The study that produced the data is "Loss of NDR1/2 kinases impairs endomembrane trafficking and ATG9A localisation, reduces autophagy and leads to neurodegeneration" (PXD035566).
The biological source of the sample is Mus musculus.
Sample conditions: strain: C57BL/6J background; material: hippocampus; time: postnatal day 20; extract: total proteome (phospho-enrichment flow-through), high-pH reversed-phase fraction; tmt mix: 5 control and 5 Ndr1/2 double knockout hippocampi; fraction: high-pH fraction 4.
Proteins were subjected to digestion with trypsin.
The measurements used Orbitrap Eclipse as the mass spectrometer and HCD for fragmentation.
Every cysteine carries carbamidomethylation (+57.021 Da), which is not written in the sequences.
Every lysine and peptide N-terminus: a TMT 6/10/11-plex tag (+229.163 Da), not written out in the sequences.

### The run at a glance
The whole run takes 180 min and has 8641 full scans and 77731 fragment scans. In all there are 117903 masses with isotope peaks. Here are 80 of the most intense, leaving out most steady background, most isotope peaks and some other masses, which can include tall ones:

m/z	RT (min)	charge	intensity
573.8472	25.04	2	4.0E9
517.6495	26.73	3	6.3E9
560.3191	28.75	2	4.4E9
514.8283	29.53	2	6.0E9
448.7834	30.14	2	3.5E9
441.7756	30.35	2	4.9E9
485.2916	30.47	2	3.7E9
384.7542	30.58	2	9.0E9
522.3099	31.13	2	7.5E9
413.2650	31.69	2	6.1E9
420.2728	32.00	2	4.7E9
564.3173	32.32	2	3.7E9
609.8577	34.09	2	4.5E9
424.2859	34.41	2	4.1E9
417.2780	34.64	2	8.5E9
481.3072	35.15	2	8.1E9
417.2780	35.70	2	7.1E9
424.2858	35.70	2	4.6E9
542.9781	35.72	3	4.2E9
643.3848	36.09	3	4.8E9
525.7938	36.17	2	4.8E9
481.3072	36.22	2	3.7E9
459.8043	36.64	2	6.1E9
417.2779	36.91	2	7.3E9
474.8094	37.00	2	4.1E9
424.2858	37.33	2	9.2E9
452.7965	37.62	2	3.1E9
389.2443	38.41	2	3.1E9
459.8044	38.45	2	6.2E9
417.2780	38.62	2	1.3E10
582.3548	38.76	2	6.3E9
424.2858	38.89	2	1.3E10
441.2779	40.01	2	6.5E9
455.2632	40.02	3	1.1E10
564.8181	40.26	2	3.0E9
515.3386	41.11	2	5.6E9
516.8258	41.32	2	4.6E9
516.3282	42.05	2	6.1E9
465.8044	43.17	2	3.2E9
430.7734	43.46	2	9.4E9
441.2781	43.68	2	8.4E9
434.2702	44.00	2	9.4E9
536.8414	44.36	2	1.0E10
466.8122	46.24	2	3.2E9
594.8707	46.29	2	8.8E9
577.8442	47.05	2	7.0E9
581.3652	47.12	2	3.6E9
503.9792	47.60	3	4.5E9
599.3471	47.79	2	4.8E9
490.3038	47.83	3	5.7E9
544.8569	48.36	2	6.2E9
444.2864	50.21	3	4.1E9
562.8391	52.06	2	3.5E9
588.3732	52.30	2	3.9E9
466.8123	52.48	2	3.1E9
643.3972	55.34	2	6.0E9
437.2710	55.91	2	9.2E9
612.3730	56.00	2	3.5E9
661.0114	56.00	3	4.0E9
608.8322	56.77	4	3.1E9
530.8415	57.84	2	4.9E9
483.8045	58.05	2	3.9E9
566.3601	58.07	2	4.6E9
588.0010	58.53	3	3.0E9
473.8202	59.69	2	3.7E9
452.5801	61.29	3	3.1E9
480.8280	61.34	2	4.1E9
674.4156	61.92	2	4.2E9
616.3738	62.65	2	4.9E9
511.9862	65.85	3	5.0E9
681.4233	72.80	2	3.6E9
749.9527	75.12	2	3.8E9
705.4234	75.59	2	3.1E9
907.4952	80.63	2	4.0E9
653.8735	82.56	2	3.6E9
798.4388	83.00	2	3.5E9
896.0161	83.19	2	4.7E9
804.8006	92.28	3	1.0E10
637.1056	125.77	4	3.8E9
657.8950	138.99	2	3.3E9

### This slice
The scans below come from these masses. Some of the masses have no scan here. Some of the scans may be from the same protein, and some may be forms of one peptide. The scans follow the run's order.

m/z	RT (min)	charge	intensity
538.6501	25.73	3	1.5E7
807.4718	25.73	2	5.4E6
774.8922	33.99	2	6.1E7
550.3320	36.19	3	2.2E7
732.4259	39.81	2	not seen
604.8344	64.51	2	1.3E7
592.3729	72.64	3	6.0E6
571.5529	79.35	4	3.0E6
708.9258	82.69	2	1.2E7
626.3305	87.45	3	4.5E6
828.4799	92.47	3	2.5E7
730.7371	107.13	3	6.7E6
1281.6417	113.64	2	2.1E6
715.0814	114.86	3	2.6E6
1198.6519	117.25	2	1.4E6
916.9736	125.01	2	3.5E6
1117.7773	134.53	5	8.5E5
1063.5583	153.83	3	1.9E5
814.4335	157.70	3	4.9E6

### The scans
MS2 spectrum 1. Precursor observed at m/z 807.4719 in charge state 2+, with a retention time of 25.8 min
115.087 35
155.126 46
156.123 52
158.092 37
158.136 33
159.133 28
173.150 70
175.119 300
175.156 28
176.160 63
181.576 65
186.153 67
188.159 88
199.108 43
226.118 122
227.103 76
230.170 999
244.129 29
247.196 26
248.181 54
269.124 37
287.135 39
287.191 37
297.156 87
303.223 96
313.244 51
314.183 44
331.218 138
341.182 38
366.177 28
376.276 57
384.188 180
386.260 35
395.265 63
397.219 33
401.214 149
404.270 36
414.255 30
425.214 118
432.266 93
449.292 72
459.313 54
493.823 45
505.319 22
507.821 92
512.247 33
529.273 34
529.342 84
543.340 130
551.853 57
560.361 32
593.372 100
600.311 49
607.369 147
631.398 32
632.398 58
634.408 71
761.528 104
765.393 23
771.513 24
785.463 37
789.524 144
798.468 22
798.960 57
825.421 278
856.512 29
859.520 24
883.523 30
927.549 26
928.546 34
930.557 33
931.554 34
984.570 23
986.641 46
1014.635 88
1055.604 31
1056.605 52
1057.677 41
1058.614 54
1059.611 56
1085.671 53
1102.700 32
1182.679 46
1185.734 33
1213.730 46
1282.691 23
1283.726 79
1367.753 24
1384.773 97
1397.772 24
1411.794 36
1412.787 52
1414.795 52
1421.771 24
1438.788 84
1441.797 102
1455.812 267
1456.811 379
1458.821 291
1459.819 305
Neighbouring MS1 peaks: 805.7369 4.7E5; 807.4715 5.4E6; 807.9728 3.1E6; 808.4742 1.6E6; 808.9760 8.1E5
Peak annotations: tag ion 230.17; y1 175.12; y7 825.42; y3-NH3 384.19; y3 401.21; b7^2+ 607.37; b3 789.52; b1 331.22; b6^2+ 543.34; int PQAQ 425.21; a3 761.53; a1 303.22; b2 432.27; b5^2+ 507.82; b5 1014.64; int PQA 297.16; y9 1283.73; p-NH3^2+ 798.96; b6 1085.67; y5 600.31; a5 986.64; b7 1213.73; y8 1182.68; a6 1057.68; y2-NH3 287.14; y1-NH3 158.09; a2 404.27; y4 529.27; a7 1185.73; y4-NH3 512.25; b2-H2O 414.26; b3-H2O 771.51; p-H2O^2+ 798.47
Best candidate: TTKPQAQPER
Estimated probability: 0.99

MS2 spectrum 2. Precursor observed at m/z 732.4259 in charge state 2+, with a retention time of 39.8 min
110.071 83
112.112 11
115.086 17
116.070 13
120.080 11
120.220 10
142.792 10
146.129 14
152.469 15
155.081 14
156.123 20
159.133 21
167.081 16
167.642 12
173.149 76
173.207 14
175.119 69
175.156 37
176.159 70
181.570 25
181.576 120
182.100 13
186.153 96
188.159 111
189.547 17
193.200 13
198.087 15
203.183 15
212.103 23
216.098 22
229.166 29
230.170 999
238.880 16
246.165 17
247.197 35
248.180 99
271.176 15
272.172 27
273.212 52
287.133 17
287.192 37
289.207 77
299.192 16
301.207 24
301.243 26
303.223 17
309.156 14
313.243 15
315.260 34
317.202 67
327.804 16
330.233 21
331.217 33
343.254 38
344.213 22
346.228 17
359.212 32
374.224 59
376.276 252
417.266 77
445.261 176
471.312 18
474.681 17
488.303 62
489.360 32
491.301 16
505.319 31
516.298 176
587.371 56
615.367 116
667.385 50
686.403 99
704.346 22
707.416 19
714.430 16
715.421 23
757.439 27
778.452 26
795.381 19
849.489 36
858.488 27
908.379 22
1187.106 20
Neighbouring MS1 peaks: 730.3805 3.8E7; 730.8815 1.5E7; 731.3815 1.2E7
Peak annotations: tag ion 230.17; y1 376.28; b3 445.26; b4 516.30; b5 615.37; b6 686.40; a3 417.27; a1 289.21; b1 317.20; a4 488.30; b2 374.22; a5 587.37; y6 849.49; y2 505.32; b7 757.44; b8 858.49; y5 778.45; y4 707.42; a2 346.23
Best candidate: SGAAVAATTEK
Estimated probability: 0.99

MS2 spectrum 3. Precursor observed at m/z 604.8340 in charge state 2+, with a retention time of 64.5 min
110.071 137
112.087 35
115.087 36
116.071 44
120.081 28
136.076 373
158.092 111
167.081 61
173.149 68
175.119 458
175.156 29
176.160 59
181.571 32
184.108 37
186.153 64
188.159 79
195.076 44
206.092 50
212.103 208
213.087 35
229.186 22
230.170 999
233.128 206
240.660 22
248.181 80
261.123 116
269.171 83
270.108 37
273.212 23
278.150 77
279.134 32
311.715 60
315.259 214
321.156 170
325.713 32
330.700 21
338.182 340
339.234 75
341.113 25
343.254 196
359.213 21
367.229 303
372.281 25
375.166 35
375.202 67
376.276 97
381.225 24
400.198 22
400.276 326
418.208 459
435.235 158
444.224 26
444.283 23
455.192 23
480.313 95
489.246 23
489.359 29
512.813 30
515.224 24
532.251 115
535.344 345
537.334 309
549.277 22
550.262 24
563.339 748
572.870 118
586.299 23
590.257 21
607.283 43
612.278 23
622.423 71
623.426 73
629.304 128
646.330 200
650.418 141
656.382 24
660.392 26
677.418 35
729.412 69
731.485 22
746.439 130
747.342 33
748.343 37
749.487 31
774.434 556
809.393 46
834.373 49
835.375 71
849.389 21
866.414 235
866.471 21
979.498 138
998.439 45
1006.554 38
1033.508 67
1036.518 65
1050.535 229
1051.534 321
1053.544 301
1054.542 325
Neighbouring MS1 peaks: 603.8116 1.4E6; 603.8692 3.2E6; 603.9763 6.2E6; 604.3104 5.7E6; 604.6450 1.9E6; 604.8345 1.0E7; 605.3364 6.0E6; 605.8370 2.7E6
Peak annotations: tag ion 230.17; b3 563.34; b5 774.43; y3-NH3 418.21; y1 175.12; immonium Y 136.08; a3 535.34; y2 338.18; b2 400.28; y7 866.41; a1 315.26; int PN 212.10; int YP-CO 233.13; y5 646.33; b1 343.25; y2-NH3 321.16; y3 435.24; a5 746.44; y5-NH3 629.30; int YP 261.12; y4-NH3 532.25; y1-NH3 158.09; y6 809.39; int PN-CO 184.11; immonium R-NH3 112.09; int YPN 375.17; b4 660.39; a2 372.28; y4 549.28; y7-NH3 849.39
Best candidate: LGYPNPYR
Estimated probability: 0.99
Likely co-fragmented peptide: HIGLVYSGM(+15.99)GPDYR (3+), giving b2 480.31; b3 537.33; y4 550.26; y5 607.28; b4 650.42; b5 749.49

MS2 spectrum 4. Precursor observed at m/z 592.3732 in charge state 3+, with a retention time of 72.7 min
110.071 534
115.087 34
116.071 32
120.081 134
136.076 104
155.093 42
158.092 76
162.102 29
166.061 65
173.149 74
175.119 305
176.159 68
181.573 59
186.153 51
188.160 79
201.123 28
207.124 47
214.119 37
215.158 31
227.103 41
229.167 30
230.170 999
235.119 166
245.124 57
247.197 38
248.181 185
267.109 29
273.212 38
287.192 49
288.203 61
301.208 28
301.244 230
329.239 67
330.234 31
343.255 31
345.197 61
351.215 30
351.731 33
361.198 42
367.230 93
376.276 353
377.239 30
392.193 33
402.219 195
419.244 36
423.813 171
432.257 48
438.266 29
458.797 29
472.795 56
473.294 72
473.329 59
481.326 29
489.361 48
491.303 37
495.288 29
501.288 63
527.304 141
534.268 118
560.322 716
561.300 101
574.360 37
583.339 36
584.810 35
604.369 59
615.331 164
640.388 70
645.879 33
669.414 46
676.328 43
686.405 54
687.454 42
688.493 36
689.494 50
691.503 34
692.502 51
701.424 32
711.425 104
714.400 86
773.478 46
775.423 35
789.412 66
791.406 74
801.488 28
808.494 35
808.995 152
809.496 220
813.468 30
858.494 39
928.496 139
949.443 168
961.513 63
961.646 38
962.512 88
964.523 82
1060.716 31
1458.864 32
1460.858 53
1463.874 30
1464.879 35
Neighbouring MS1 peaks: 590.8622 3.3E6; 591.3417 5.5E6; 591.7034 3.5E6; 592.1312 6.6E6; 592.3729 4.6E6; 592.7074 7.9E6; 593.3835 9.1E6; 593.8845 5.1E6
Peak annotations: tag ion 230.17; y1 376.28; b2 402.22; y3^2+ 423.81; b4 615.33; b7 928.50; b5 714.40; a3 473.29; b3 501.29; a5 686.41; b1 287.19; y4 961.65; y5 1060.72; b6 813.47; y4^2+ 481.33
Best candidate: GDVNVVDLKK picked at isotope +1
Estimated probability: 0.98

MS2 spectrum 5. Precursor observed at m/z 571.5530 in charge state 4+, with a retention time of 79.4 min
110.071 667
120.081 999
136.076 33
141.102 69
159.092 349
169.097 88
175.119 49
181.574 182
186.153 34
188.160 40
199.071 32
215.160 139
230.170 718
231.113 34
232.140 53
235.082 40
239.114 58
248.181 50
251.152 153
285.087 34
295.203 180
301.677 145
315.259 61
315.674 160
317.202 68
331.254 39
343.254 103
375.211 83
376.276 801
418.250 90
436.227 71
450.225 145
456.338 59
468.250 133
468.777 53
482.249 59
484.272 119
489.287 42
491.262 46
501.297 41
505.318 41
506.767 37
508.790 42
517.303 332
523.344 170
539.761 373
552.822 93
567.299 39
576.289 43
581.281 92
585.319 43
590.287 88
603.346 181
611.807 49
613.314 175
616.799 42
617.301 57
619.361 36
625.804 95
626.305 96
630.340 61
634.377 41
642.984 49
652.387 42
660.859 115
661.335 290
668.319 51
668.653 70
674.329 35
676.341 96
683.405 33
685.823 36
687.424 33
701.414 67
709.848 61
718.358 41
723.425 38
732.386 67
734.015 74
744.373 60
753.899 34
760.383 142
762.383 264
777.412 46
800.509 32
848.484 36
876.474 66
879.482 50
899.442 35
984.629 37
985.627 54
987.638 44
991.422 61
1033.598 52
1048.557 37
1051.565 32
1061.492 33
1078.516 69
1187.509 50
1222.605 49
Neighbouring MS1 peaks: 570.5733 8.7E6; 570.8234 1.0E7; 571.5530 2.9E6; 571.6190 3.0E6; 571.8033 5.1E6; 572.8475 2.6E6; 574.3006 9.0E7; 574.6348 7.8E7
Peak annotations: immonium F 120.08; y1 376.28; tag ion 230.17; b6^2+ 539.76; immonium W 159.09; y7^2+ 517.30; y9^2+ 603.35; y3^2+ 295.20; b3-NH3 613.31; b3^2+ 315.67; b2^2+ 251.15; b4-NH3 760.38; b2-NH3 484.27; y10^2+ 660.86; b8^2+ isotope 626.31; b8^2+ 625.80; y8^2+ 552.82; b7-H2O^2+ 581.28; int AP 169.10; b7^2+ 590.29; b6 1078.52; int AP-CO 141.10; y4-NH3 701.41; b10^2+ 709.85; b3 630.34; b5^2+ 482.25; b8-H2O^2+ isotope 617.30; y6^2+ 468.78; y7 1033.60; b4 777.41; y7-NH3^2+ 508.79; b8-H2O^2+ 616.80; b2 501.30; p-NH3^4+ 567.30; y5-NH3 848.48; b9^2+ 674.33; y11^2+ 753.90; b6-NH3 1061.49
Best candidate: RDEFWDTAPAFEGRK
Estimated probability: 0.99

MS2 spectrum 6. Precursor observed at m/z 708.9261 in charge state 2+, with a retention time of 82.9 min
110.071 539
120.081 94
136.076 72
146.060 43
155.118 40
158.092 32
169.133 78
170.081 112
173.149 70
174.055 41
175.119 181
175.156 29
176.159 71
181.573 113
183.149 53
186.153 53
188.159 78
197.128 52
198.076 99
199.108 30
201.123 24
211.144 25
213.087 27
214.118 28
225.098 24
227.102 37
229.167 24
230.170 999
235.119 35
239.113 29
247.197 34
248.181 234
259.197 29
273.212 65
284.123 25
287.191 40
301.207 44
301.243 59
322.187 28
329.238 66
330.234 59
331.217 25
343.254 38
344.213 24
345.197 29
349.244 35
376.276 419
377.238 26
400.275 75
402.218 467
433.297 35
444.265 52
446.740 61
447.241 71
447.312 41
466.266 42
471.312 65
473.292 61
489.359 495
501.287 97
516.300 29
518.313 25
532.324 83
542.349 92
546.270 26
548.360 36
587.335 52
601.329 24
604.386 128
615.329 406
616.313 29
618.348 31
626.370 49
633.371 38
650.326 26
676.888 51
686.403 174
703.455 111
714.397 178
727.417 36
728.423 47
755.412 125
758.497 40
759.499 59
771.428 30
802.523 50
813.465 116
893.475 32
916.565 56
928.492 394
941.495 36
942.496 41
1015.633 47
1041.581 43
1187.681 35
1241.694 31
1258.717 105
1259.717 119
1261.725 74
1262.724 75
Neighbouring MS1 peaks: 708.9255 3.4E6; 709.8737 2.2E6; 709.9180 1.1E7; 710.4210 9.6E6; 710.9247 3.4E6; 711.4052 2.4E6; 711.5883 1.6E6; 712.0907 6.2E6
Peak annotations: tag ion 230.17; y2 489.36; b2 402.22; y1 376.28; b4 615.33; b7 928.49; b5 714.40; a5 686.40; y3 604.39; b6 813.47; y4 703.46; b3 501.29; a3 473.29; y6 916.57; a4 587.34; y5 802.52; y7 1015.63; b8 1041.58; b1 287.19; a1 259.20
Best candidate: GDVNVVDLK
Estimated probability: 0.99

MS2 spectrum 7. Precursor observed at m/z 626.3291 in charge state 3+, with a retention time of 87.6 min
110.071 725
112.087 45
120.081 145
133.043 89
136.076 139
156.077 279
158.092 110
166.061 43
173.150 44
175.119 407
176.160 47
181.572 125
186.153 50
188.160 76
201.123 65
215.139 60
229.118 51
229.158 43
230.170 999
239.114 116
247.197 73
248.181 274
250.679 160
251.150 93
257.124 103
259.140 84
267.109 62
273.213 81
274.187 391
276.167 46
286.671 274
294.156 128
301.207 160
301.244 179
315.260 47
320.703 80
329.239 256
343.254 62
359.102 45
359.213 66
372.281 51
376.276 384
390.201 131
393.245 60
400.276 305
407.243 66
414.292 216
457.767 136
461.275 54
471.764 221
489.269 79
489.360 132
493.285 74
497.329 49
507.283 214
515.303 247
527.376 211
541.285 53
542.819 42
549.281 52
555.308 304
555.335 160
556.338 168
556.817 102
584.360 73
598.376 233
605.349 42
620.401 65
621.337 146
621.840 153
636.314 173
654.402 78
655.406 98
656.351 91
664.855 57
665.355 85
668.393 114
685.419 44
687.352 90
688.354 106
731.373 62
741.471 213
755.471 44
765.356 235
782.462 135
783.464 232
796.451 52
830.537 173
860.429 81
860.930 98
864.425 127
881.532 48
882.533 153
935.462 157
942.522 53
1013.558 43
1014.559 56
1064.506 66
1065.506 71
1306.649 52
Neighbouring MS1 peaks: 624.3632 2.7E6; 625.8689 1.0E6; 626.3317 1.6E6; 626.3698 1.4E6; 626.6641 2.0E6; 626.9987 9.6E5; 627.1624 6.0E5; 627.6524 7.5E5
Peak annotations: tag ion 230.17; y1 175.12; b3-NH3 555.31; b3^2+ 286.67; y6 765.36; b6^2+ 471.76; b7^2+ 507.28; y5 636.31; b1 301.21; y8 935.46; b9^2+ isotope 621.84; b9^2+ 621.34; y7 864.43; b4-NH3 668.39; y1-NH3 158.09; b8^2+ 556.82; immonium C(cam) 133.04; b10^2+ isotope 665.36; y2-NH3 259.14; a1 273.21; y9 isotope 1065.51; b5^2+ 407.24; y9 1064.51; b10^2+ 664.86; b6 942.52; b5-NH3 796.45; y4 549.28; y2 276.17; immonium R-NH3 112.09; b4 685.42; b2^2+ 229.16; b7 1013.56
Best candidate: ARDIQEAVESCLTR
Estimated probability: 0.99

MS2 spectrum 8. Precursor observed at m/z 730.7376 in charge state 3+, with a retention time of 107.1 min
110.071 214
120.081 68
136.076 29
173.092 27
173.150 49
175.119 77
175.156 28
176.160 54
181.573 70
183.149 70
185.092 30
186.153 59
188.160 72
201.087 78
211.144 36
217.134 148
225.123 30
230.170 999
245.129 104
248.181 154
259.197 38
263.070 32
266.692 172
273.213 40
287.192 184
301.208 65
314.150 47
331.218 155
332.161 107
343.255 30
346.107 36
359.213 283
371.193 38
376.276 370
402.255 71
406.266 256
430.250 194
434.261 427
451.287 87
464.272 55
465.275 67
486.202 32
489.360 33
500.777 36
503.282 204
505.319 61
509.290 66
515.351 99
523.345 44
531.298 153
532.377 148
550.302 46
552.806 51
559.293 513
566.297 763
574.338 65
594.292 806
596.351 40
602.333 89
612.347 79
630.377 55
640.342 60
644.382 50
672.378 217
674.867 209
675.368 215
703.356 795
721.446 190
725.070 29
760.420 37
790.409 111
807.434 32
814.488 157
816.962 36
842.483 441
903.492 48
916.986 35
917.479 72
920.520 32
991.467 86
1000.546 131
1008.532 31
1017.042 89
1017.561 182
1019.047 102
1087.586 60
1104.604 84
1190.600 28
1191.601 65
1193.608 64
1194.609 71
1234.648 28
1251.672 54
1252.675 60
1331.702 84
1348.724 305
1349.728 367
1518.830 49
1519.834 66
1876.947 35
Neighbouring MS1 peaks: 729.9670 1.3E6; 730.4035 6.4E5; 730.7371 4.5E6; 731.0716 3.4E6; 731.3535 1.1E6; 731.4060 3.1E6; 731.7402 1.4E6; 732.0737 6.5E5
Peak annotations: tag ion 230.17; b3 559.29; b6 842.48; y1 376.28; y9 isotope 1349.73; y9 1348.72; b1 359.21; b4 672.38; y9^2+ isotope 675.37; y9^2+ 674.87; b2 430.25; y2^2+ 266.69; a6 814.49; a1 331.22; a3 531.30; y2 532.38; y6-NH3 1000.55; y4-NH3 790.41; int PFS 332.16; y2-NH3 515.35; y7 1104.60; y9-NH3 1331.70; a2 402.26; immonium F 120.08; y11 isotope 1519.83; y6^2+ 509.29; y7-NH3 1087.59; b10-H2O 1252.68; y3-NH3 630.38; y8 1251.67; y7^2+ 552.81; a4 644.38; y11 1518.83; y5-NH3 903.49; int PFS-H2O 314.15; int AELG 371.19; y6-NH3^2+ 500.78; y4 807.43; int PLCD 486.20; y5 920.52; p-NH3^3+ 725.07; y8-NH3 1234.65
Best candidate: EAELGLPFSPLCDRK
Estimated probability: 0.99

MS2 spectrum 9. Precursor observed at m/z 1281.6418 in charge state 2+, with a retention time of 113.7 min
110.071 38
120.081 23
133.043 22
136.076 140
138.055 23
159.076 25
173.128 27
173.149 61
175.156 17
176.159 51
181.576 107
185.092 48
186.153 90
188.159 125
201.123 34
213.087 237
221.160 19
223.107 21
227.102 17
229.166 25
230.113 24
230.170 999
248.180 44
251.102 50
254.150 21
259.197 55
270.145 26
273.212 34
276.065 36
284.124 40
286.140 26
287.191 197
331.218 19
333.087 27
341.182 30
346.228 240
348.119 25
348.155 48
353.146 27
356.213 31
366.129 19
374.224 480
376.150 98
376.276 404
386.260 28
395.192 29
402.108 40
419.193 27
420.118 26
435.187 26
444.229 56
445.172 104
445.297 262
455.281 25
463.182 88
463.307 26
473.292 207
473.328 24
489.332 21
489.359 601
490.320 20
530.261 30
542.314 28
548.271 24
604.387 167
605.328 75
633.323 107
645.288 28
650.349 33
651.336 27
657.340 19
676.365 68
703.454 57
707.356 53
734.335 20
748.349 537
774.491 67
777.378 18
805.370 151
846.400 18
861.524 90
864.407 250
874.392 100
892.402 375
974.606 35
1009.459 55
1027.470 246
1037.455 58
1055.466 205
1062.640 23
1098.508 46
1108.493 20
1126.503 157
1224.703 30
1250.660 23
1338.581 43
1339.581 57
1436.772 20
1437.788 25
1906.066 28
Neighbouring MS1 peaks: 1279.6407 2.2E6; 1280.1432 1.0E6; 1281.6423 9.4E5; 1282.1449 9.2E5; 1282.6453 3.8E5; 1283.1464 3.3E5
Peak annotations: tag ion 230.17; y2 489.36; b5 748.35; b2 374.22; y1 376.28; b7 892.40; a3 445.30; a7 864.41; a8 1027.47; a2 346.23; int PD 213.09; b3 473.29; b8 1055.47; b1 287.19; y3 604.39; b9 1126.50; b6 805.37; immonium Y 136.08; b4 633.32; b7-H2O 874.39; int PDY 376.15; y6 861.52; int PDYS 463.18; a4 605.33; y5 774.49; b8-H2O 1037.46; b11 isotope 1339.58; y4 703.45; a1 259.20; int SY 251.10; int PD-CO 185.09; a9 1098.51; b11 1338.58; int APD 284.12; int CD 276.07; y7 974.61; int SL 201.12; b2-H2O 356.21; y9 1224.70; int CDG 333.09; int SL-CO 173.13; int SYAP 419.19; int CDGS 420.12; int AVD 286.14; int DYS-H2O 348.12; b3-H2O 455.28; int SA 159.08; y11 isotope 1437.79; immonium C(cam) 133.04; int SY-CO 223.11; b9-H2O 1108.49; y11 1436.77; int DYS 366.13; a6 777.38
Best candidate: GSVCDGSYAPDYSLSAVDLK
Estimated probability: 0.99

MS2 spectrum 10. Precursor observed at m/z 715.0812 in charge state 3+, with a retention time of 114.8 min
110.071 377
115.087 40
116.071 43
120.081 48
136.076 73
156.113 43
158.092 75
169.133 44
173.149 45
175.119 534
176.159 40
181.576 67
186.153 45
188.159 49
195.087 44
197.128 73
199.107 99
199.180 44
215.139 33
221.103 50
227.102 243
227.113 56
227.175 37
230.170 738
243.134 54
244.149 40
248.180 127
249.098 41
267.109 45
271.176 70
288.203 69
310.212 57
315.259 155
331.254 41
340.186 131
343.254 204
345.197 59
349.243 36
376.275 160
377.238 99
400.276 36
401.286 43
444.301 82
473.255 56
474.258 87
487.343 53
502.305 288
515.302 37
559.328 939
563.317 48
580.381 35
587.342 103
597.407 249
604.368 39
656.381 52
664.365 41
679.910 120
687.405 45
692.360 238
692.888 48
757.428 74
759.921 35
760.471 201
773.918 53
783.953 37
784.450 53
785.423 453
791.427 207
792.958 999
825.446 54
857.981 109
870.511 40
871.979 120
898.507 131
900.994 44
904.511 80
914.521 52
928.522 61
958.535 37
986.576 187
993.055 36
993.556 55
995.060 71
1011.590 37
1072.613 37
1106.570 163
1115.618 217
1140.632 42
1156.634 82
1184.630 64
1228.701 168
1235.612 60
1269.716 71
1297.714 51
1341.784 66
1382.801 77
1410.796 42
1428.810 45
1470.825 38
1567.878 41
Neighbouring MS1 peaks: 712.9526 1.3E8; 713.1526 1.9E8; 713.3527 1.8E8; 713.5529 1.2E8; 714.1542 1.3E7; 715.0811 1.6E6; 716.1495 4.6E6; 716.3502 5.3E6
Peak annotations: y13^2+ 792.96; b3 559.33; tag ion 230.17; y1 175.12; b5 785.42; y8^2+ 502.31; y5 597.41; int PE 227.10; y9-NH3 1115.62; b1 343.25; y6 760.47; y8-NH3 986.58; y10-NH3 1228.70; a1 315.26; int PEI 340.19; b6 898.51; b13^2+ 871.98; y11^2+ 679.91; int PE-CO 199.11; b2 444.30; y1-NH3 158.09; a5 757.43; immonium Y 136.08; int PV 197.13; y2-NH3 271.18; y2 288.20; y11-NH3 1341.78; b14^2+ 928.52; int PVI 310.21; int EI 243.13; y13-NH3^2+ 784.45; b11^2+ 773.92; b4 656.38; int PV-CO 169.13; y15^2+ 900.99; int IL-CO 199.18; y3 401.29; b8 1140.63; y13-NH3 1567.88; a6 870.51; y12-NH3 1470.83; int IL 227.18; b7 1011.59; y13-H2O^2+ 783.95; y5-NH3 580.38; int EI-CO 215.14
Best candidate: ITDPEILESRYPVILR
Estimated probability: 0.99

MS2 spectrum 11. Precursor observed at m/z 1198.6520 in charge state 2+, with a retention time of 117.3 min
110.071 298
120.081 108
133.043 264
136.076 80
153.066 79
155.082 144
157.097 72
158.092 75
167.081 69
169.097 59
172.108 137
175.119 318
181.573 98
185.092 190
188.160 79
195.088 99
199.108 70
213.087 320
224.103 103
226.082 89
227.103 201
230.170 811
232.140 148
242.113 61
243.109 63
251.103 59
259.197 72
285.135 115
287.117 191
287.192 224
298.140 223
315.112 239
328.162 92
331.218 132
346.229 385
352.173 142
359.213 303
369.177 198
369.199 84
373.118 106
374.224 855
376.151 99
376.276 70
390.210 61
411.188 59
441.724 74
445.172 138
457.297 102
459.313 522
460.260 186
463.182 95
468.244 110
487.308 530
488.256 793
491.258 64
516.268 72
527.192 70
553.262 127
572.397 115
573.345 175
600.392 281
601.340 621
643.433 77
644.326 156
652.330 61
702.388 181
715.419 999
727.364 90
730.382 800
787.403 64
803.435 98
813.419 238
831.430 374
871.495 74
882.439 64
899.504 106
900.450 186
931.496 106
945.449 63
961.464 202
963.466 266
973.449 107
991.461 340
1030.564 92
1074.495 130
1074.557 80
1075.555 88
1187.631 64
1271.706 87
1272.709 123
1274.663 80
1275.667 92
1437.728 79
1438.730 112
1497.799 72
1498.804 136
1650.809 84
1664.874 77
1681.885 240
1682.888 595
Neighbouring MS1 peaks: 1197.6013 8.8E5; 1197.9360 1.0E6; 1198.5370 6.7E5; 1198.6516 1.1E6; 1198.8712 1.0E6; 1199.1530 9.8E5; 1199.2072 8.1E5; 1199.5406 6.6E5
Peak annotations: b5 715.42; b2 374.22; tag ion 230.17; b3 487.31; a3 459.31; a2 346.23; y1 175.12; b4 600.39; y17 1681.89; b1 287.19; int PEA 298.14; int PEAA 369.18; int PSPEAA 553.26; y13 isotope 1272.71; a4 572.40; int PEAAV 468.24; b7 899.50; y9 931.50; y10 1030.56; int VGGN 328.16; y13 1271.71; y17-NH3 1664.87; y1-NH3 158.09; y15 1497.80; a1 259.20; y4 491.26; y3 390.21; int PSPE 411.19
Best candidate: GSILDPSPEAAVVGGNVLTSQR
Estimated probability: 0.99
Likely co-fragmented peptide: EELETCM(+15.99)VNQSPGCPDYSILSFM(+15.99)GAFHGR (3+), giving y2 232.14; y3 369.20; b2 488.26; y4 516.27; b3 601.34; y6 644.33; b4 730.38; b5 831.43; b6 991.46

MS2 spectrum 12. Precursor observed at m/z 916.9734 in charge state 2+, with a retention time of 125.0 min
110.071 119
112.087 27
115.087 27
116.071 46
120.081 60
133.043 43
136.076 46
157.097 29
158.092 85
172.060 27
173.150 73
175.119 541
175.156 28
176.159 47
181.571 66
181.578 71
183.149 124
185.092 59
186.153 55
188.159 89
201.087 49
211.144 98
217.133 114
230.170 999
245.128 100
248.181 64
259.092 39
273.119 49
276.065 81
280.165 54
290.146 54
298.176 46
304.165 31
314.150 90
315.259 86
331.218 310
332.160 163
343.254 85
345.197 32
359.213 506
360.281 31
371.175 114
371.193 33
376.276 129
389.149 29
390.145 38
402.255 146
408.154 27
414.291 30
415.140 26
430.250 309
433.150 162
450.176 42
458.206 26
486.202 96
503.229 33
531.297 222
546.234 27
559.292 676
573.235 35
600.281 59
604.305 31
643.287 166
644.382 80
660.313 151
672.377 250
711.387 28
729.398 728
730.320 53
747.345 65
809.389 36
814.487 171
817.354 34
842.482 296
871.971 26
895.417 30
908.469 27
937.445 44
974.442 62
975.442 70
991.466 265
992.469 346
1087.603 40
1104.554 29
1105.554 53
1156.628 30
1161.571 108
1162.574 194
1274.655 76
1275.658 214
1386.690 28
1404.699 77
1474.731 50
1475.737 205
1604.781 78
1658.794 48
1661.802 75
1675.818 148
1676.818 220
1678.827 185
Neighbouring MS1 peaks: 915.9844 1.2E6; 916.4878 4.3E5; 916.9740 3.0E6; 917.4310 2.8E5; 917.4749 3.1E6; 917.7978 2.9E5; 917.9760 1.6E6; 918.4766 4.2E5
Against scan 8, this peptide measures about 357.26 Da lighter. Recurring here: scan 8's b1, b2, b3, b4 and b6. Shifted by that mass: that scan's y2 to 175.12 (y1 here), y4 to 450.18 (y3 here), y7 to 747.35 (y6 here), y9 to 991.47 (y8 here), y11 to 1161.57 (y10 here).
Peak annotations: tag ion 230.17; b5 729.40; b3 559.29; y1 175.12; b1 359.21; a1 331.22; b2 430.25; b6 842.48; y8 991.47; b4 672.38; a3 531.30; a6 814.49; y5-NH3 643.29; int PFS 332.16; y3-NH3 433.15; y5 660.31; a2 402.26; int LP-CO 183.15; int PLC 371.18; int PF-CO 217.13; y10 1161.57; int PF 245.13; int LP 211.14; int PLCD 486.20; int PFS-H2O 314.15; y1-NH3 158.09; int CD 276.07; a4 644.38; y11 1274.66; y8-NH3 isotope 975.44; y6 747.35; y8-NH3 974.44; immonium F 120.08; int SP 185.09; int SPL-H2O 280.17; y2 290.15; y6-NH3 730.32; y13 1474.73; int AE 201.09; y2-NH3 273.12; int SPL 298.18; immonium C(cam) 133.04; y3 450.18; int AELG 371.19; int SP-CO 157.10; y9 1104.55; int LCD 389.15; b5-H2O 711.39; p-NH3^2+ 908.47; y4-NH3 546.23; immonium R-NH3 112.09; int SPLC 458.21
Best candidate: EAELGLPFSPLCDR
Estimated probability: 0.99

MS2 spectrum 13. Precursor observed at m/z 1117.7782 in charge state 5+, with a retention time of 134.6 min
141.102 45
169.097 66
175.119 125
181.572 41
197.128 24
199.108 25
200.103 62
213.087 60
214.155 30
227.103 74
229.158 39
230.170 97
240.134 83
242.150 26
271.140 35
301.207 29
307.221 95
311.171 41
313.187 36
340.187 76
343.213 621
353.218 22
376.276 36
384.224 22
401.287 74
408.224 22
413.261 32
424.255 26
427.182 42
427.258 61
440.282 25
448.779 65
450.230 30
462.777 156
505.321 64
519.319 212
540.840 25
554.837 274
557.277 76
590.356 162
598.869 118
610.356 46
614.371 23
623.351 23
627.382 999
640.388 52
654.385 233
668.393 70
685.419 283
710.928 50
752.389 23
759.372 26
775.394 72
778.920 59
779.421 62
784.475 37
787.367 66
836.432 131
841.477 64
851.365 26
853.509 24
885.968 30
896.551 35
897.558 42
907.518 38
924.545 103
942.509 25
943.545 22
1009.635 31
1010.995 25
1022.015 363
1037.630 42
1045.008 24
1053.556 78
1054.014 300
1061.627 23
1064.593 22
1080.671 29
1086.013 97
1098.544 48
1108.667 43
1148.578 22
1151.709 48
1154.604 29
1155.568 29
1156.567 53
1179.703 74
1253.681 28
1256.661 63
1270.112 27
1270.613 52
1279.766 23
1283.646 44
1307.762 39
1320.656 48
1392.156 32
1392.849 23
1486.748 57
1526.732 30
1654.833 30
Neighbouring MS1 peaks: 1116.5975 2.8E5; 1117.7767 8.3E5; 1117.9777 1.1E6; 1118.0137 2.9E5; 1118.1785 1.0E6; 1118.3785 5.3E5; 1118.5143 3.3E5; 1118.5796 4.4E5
Peak annotations: no ion series assigned
Best candidate: no confident match

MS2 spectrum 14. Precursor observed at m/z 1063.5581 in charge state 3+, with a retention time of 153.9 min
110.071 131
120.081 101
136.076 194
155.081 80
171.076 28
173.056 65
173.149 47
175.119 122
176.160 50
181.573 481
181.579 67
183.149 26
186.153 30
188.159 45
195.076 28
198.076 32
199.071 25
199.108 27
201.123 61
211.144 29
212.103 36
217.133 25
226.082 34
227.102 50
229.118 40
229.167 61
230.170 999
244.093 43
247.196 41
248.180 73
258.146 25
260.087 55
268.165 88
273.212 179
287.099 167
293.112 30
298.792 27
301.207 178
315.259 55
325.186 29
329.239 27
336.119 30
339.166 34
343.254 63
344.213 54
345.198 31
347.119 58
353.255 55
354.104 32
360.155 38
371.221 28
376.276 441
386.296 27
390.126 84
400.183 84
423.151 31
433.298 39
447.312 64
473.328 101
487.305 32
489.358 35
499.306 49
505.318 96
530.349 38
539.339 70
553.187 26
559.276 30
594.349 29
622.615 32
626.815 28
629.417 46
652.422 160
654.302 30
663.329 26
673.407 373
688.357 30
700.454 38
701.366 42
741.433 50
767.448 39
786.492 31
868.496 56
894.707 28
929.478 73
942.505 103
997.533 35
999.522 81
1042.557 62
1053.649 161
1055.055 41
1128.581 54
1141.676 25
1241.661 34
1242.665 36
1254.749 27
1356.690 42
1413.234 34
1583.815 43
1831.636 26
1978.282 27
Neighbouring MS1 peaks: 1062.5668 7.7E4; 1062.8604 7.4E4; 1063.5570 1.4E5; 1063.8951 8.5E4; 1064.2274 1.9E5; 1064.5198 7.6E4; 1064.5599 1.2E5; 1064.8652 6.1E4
Peak annotations: tag ion 230.17; y1 376.28; immonium Y 136.08; a1 273.21; b1 301.21; y3 652.42; y2 539.34; y5 868.50; y7 1128.58; b5 741.43; b3 499.31; y11 1583.82; y9 1356.69; y4 767.45; int DLM 360.16; y8 isotope 1242.67; y6 997.53; y8 1241.66
Best candidate: APTLEAM(+15.99)RDVYIVQDLMETDLYK
Estimated probability: 0.99

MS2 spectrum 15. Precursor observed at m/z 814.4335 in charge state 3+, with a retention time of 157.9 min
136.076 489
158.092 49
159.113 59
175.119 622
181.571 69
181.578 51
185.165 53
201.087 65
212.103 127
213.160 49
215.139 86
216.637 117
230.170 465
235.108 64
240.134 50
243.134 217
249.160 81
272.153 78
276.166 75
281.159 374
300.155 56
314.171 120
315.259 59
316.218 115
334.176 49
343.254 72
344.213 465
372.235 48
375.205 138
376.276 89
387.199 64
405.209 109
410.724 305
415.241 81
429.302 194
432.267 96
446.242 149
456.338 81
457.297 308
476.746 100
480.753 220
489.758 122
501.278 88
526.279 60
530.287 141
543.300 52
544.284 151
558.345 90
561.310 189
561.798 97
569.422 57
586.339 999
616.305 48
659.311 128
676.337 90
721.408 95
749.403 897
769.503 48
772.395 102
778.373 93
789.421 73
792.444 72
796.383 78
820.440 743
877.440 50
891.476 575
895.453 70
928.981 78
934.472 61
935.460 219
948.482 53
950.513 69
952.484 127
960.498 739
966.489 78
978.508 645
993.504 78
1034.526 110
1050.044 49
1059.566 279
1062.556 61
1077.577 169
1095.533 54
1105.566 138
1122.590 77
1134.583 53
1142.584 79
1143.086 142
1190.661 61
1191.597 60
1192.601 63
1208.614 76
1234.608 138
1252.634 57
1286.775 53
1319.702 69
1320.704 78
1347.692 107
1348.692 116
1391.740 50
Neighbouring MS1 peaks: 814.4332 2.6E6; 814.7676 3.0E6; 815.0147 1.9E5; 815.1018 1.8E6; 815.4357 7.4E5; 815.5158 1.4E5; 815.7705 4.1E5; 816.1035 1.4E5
Peak annotations: b3 586.34; b4 749.40; b5 820.44; b7-H2O 960.50; b7 978.51; y1 175.12; b6 891.48; immonium Y 136.08; tag ion 230.17; b1 344.21; y4^2+ 281.16; b2 457.30; b8-H2O 1059.57; y7-NH3 935.46; int IE 243.13; a2 429.30; y4 561.31; b8 1077.58; y4-NH3 544.28; y10-NH3 1234.61; y9-NH3 1105.57; y5-NH3 659.31; y7 952.48; int LEA 314.17; y3^2+ 216.64; y11-NH3 isotope 1348.69; a1 316.22; y8-NH3 1034.53; y11-NH3 1347.69; y6-NH3 772.40; y7^2+ 476.75; y9^2+ 561.80; y3 432.27; a4 721.41; y5 676.34; a3 558.35; int IE-CO 215.14; y3-NH3 415.24; y4-H2O^2+ 272.15; b10 isotope 1320.70; y9 1122.59; y6 789.42; a5 792.44; b10 1319.70; a7 950.51; int EA 201.09; int YA 235.11; int ETR 387.20; y7-H2O 934.47; b9 1190.66; y8^2+ 526.28; int EAV 300.16; int VL-CO 185.17; y4-H2O 543.30; y1-NH3 158.09; int VL 213.16; int AVY 334.18
Best candidate: NIEYAASVLEAVYIDETRR
Estimated probability: 0.99

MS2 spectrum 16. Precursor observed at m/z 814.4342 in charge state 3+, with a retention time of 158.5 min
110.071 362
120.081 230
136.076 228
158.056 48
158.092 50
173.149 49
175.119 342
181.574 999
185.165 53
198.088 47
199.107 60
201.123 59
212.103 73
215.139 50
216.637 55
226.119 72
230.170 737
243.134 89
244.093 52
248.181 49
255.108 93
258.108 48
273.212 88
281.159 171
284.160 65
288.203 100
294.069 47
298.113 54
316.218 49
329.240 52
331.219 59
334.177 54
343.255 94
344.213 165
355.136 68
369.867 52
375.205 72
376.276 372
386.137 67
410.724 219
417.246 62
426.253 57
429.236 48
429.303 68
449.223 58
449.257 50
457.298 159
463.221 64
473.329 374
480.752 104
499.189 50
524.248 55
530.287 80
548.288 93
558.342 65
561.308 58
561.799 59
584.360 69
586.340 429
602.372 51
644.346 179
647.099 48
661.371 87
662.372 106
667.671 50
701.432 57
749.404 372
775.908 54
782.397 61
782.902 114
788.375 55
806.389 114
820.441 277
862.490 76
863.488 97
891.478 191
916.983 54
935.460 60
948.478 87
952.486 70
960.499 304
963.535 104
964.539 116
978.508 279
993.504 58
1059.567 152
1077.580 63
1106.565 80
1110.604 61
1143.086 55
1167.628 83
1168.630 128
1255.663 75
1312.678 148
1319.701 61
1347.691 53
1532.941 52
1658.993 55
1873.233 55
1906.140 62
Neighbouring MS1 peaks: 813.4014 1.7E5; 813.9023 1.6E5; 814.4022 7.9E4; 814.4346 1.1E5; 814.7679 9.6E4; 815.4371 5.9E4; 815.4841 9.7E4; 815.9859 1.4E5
Same precursor as scan 15. Shared peaks include that scan's b8, b10, y1, y3^2+, y4, y4^2+, y7 and y9^2+.
Peak annotations: tag ion 230.17; b3 586.34; b4 749.40; y1 175.12; b7-H2O 960.50; b7 978.51; b5 820.44; immonium Y 136.08; b6 891.48; y4^2+ 281.16; b1 344.21; b2 457.30; b8-H2O 1059.57; a6 863.49; y7 952.49; a2 429.30; a3 558.34; int EAVY 463.22; b8 1077.58; b10 1319.70; y7-NH3 935.46; y2 331.22; y9^2+ 561.80; y4 561.31; y3^2+ 216.64; y13^2+ 775.91; int AVY 334.18; y11-NH3 1347.69; y1-NH3 158.09; a1 316.22; int SVLE 429.24
Best candidate: NIEYAASVLEAVYIDETRR
Estimated probability: 0.99

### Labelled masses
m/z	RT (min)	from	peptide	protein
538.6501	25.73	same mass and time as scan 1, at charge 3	TTKPQAQPER	Fech
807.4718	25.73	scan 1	TTKPQAQPER	Fech
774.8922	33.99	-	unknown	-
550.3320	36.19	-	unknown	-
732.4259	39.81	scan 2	SGAAVAATTEK	Fech
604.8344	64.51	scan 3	LGYPNPYR	Fech
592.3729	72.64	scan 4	GDVNVVDLKK picked at isotope +1	Pde1a
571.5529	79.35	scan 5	RDEFWDTAPAFEGRK	Ubtd1 (or a close relative)
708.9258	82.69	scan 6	GDVNVVDLK	Pde1a
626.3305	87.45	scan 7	ARDIQEAVESCLTR	Tmcc2
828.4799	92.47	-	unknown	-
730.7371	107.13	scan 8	EAELGLPFSPLCDRK	Pde1a (or a close relative)
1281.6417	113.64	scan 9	GSVCDGSYAPDYSLSAVDLK	Pde1a
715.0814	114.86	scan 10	ITDPEILESRYPVILR	Oplah
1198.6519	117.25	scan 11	GSILDPSPEAAVVGGNVLTSQR	Oplah
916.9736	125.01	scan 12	EAELGLPFSPLCDR	Pde1a (or a close relative)
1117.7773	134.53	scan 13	unknown	-
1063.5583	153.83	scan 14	APTLEAM(+15.99)RDVYIVQDLMETDLYK	Mapk3
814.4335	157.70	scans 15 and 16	NIEYAASVLEAVYIDETRR	Pde1a

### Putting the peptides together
- Scans 1, 2 and 3: 3 peptides of Ferrochelatase, mitochondrial (Fech, P22315). These scans cover residues 38-48, 54-63 and 290-297 of its 422 residues.
- Scans 4, 6, 8, 9, 12, 15 and 16: 6 peptides of Dual specificity calcium/calmodulin-dependent 3',5'-cyclic nucleotide phosphodiesterase 1A (Pde1a, Q61481). These scans cover residues 45-73, 395-409 and 479-498 of its 545 residues. 2 of the peptides could also come from a close relative.
- Scans 10 and 11: 2 peptides of 5-oxoprolinase (Oplah, Q8K010). These scans cover residues 1064-1085 and 1145-1160 of its 1288 residues.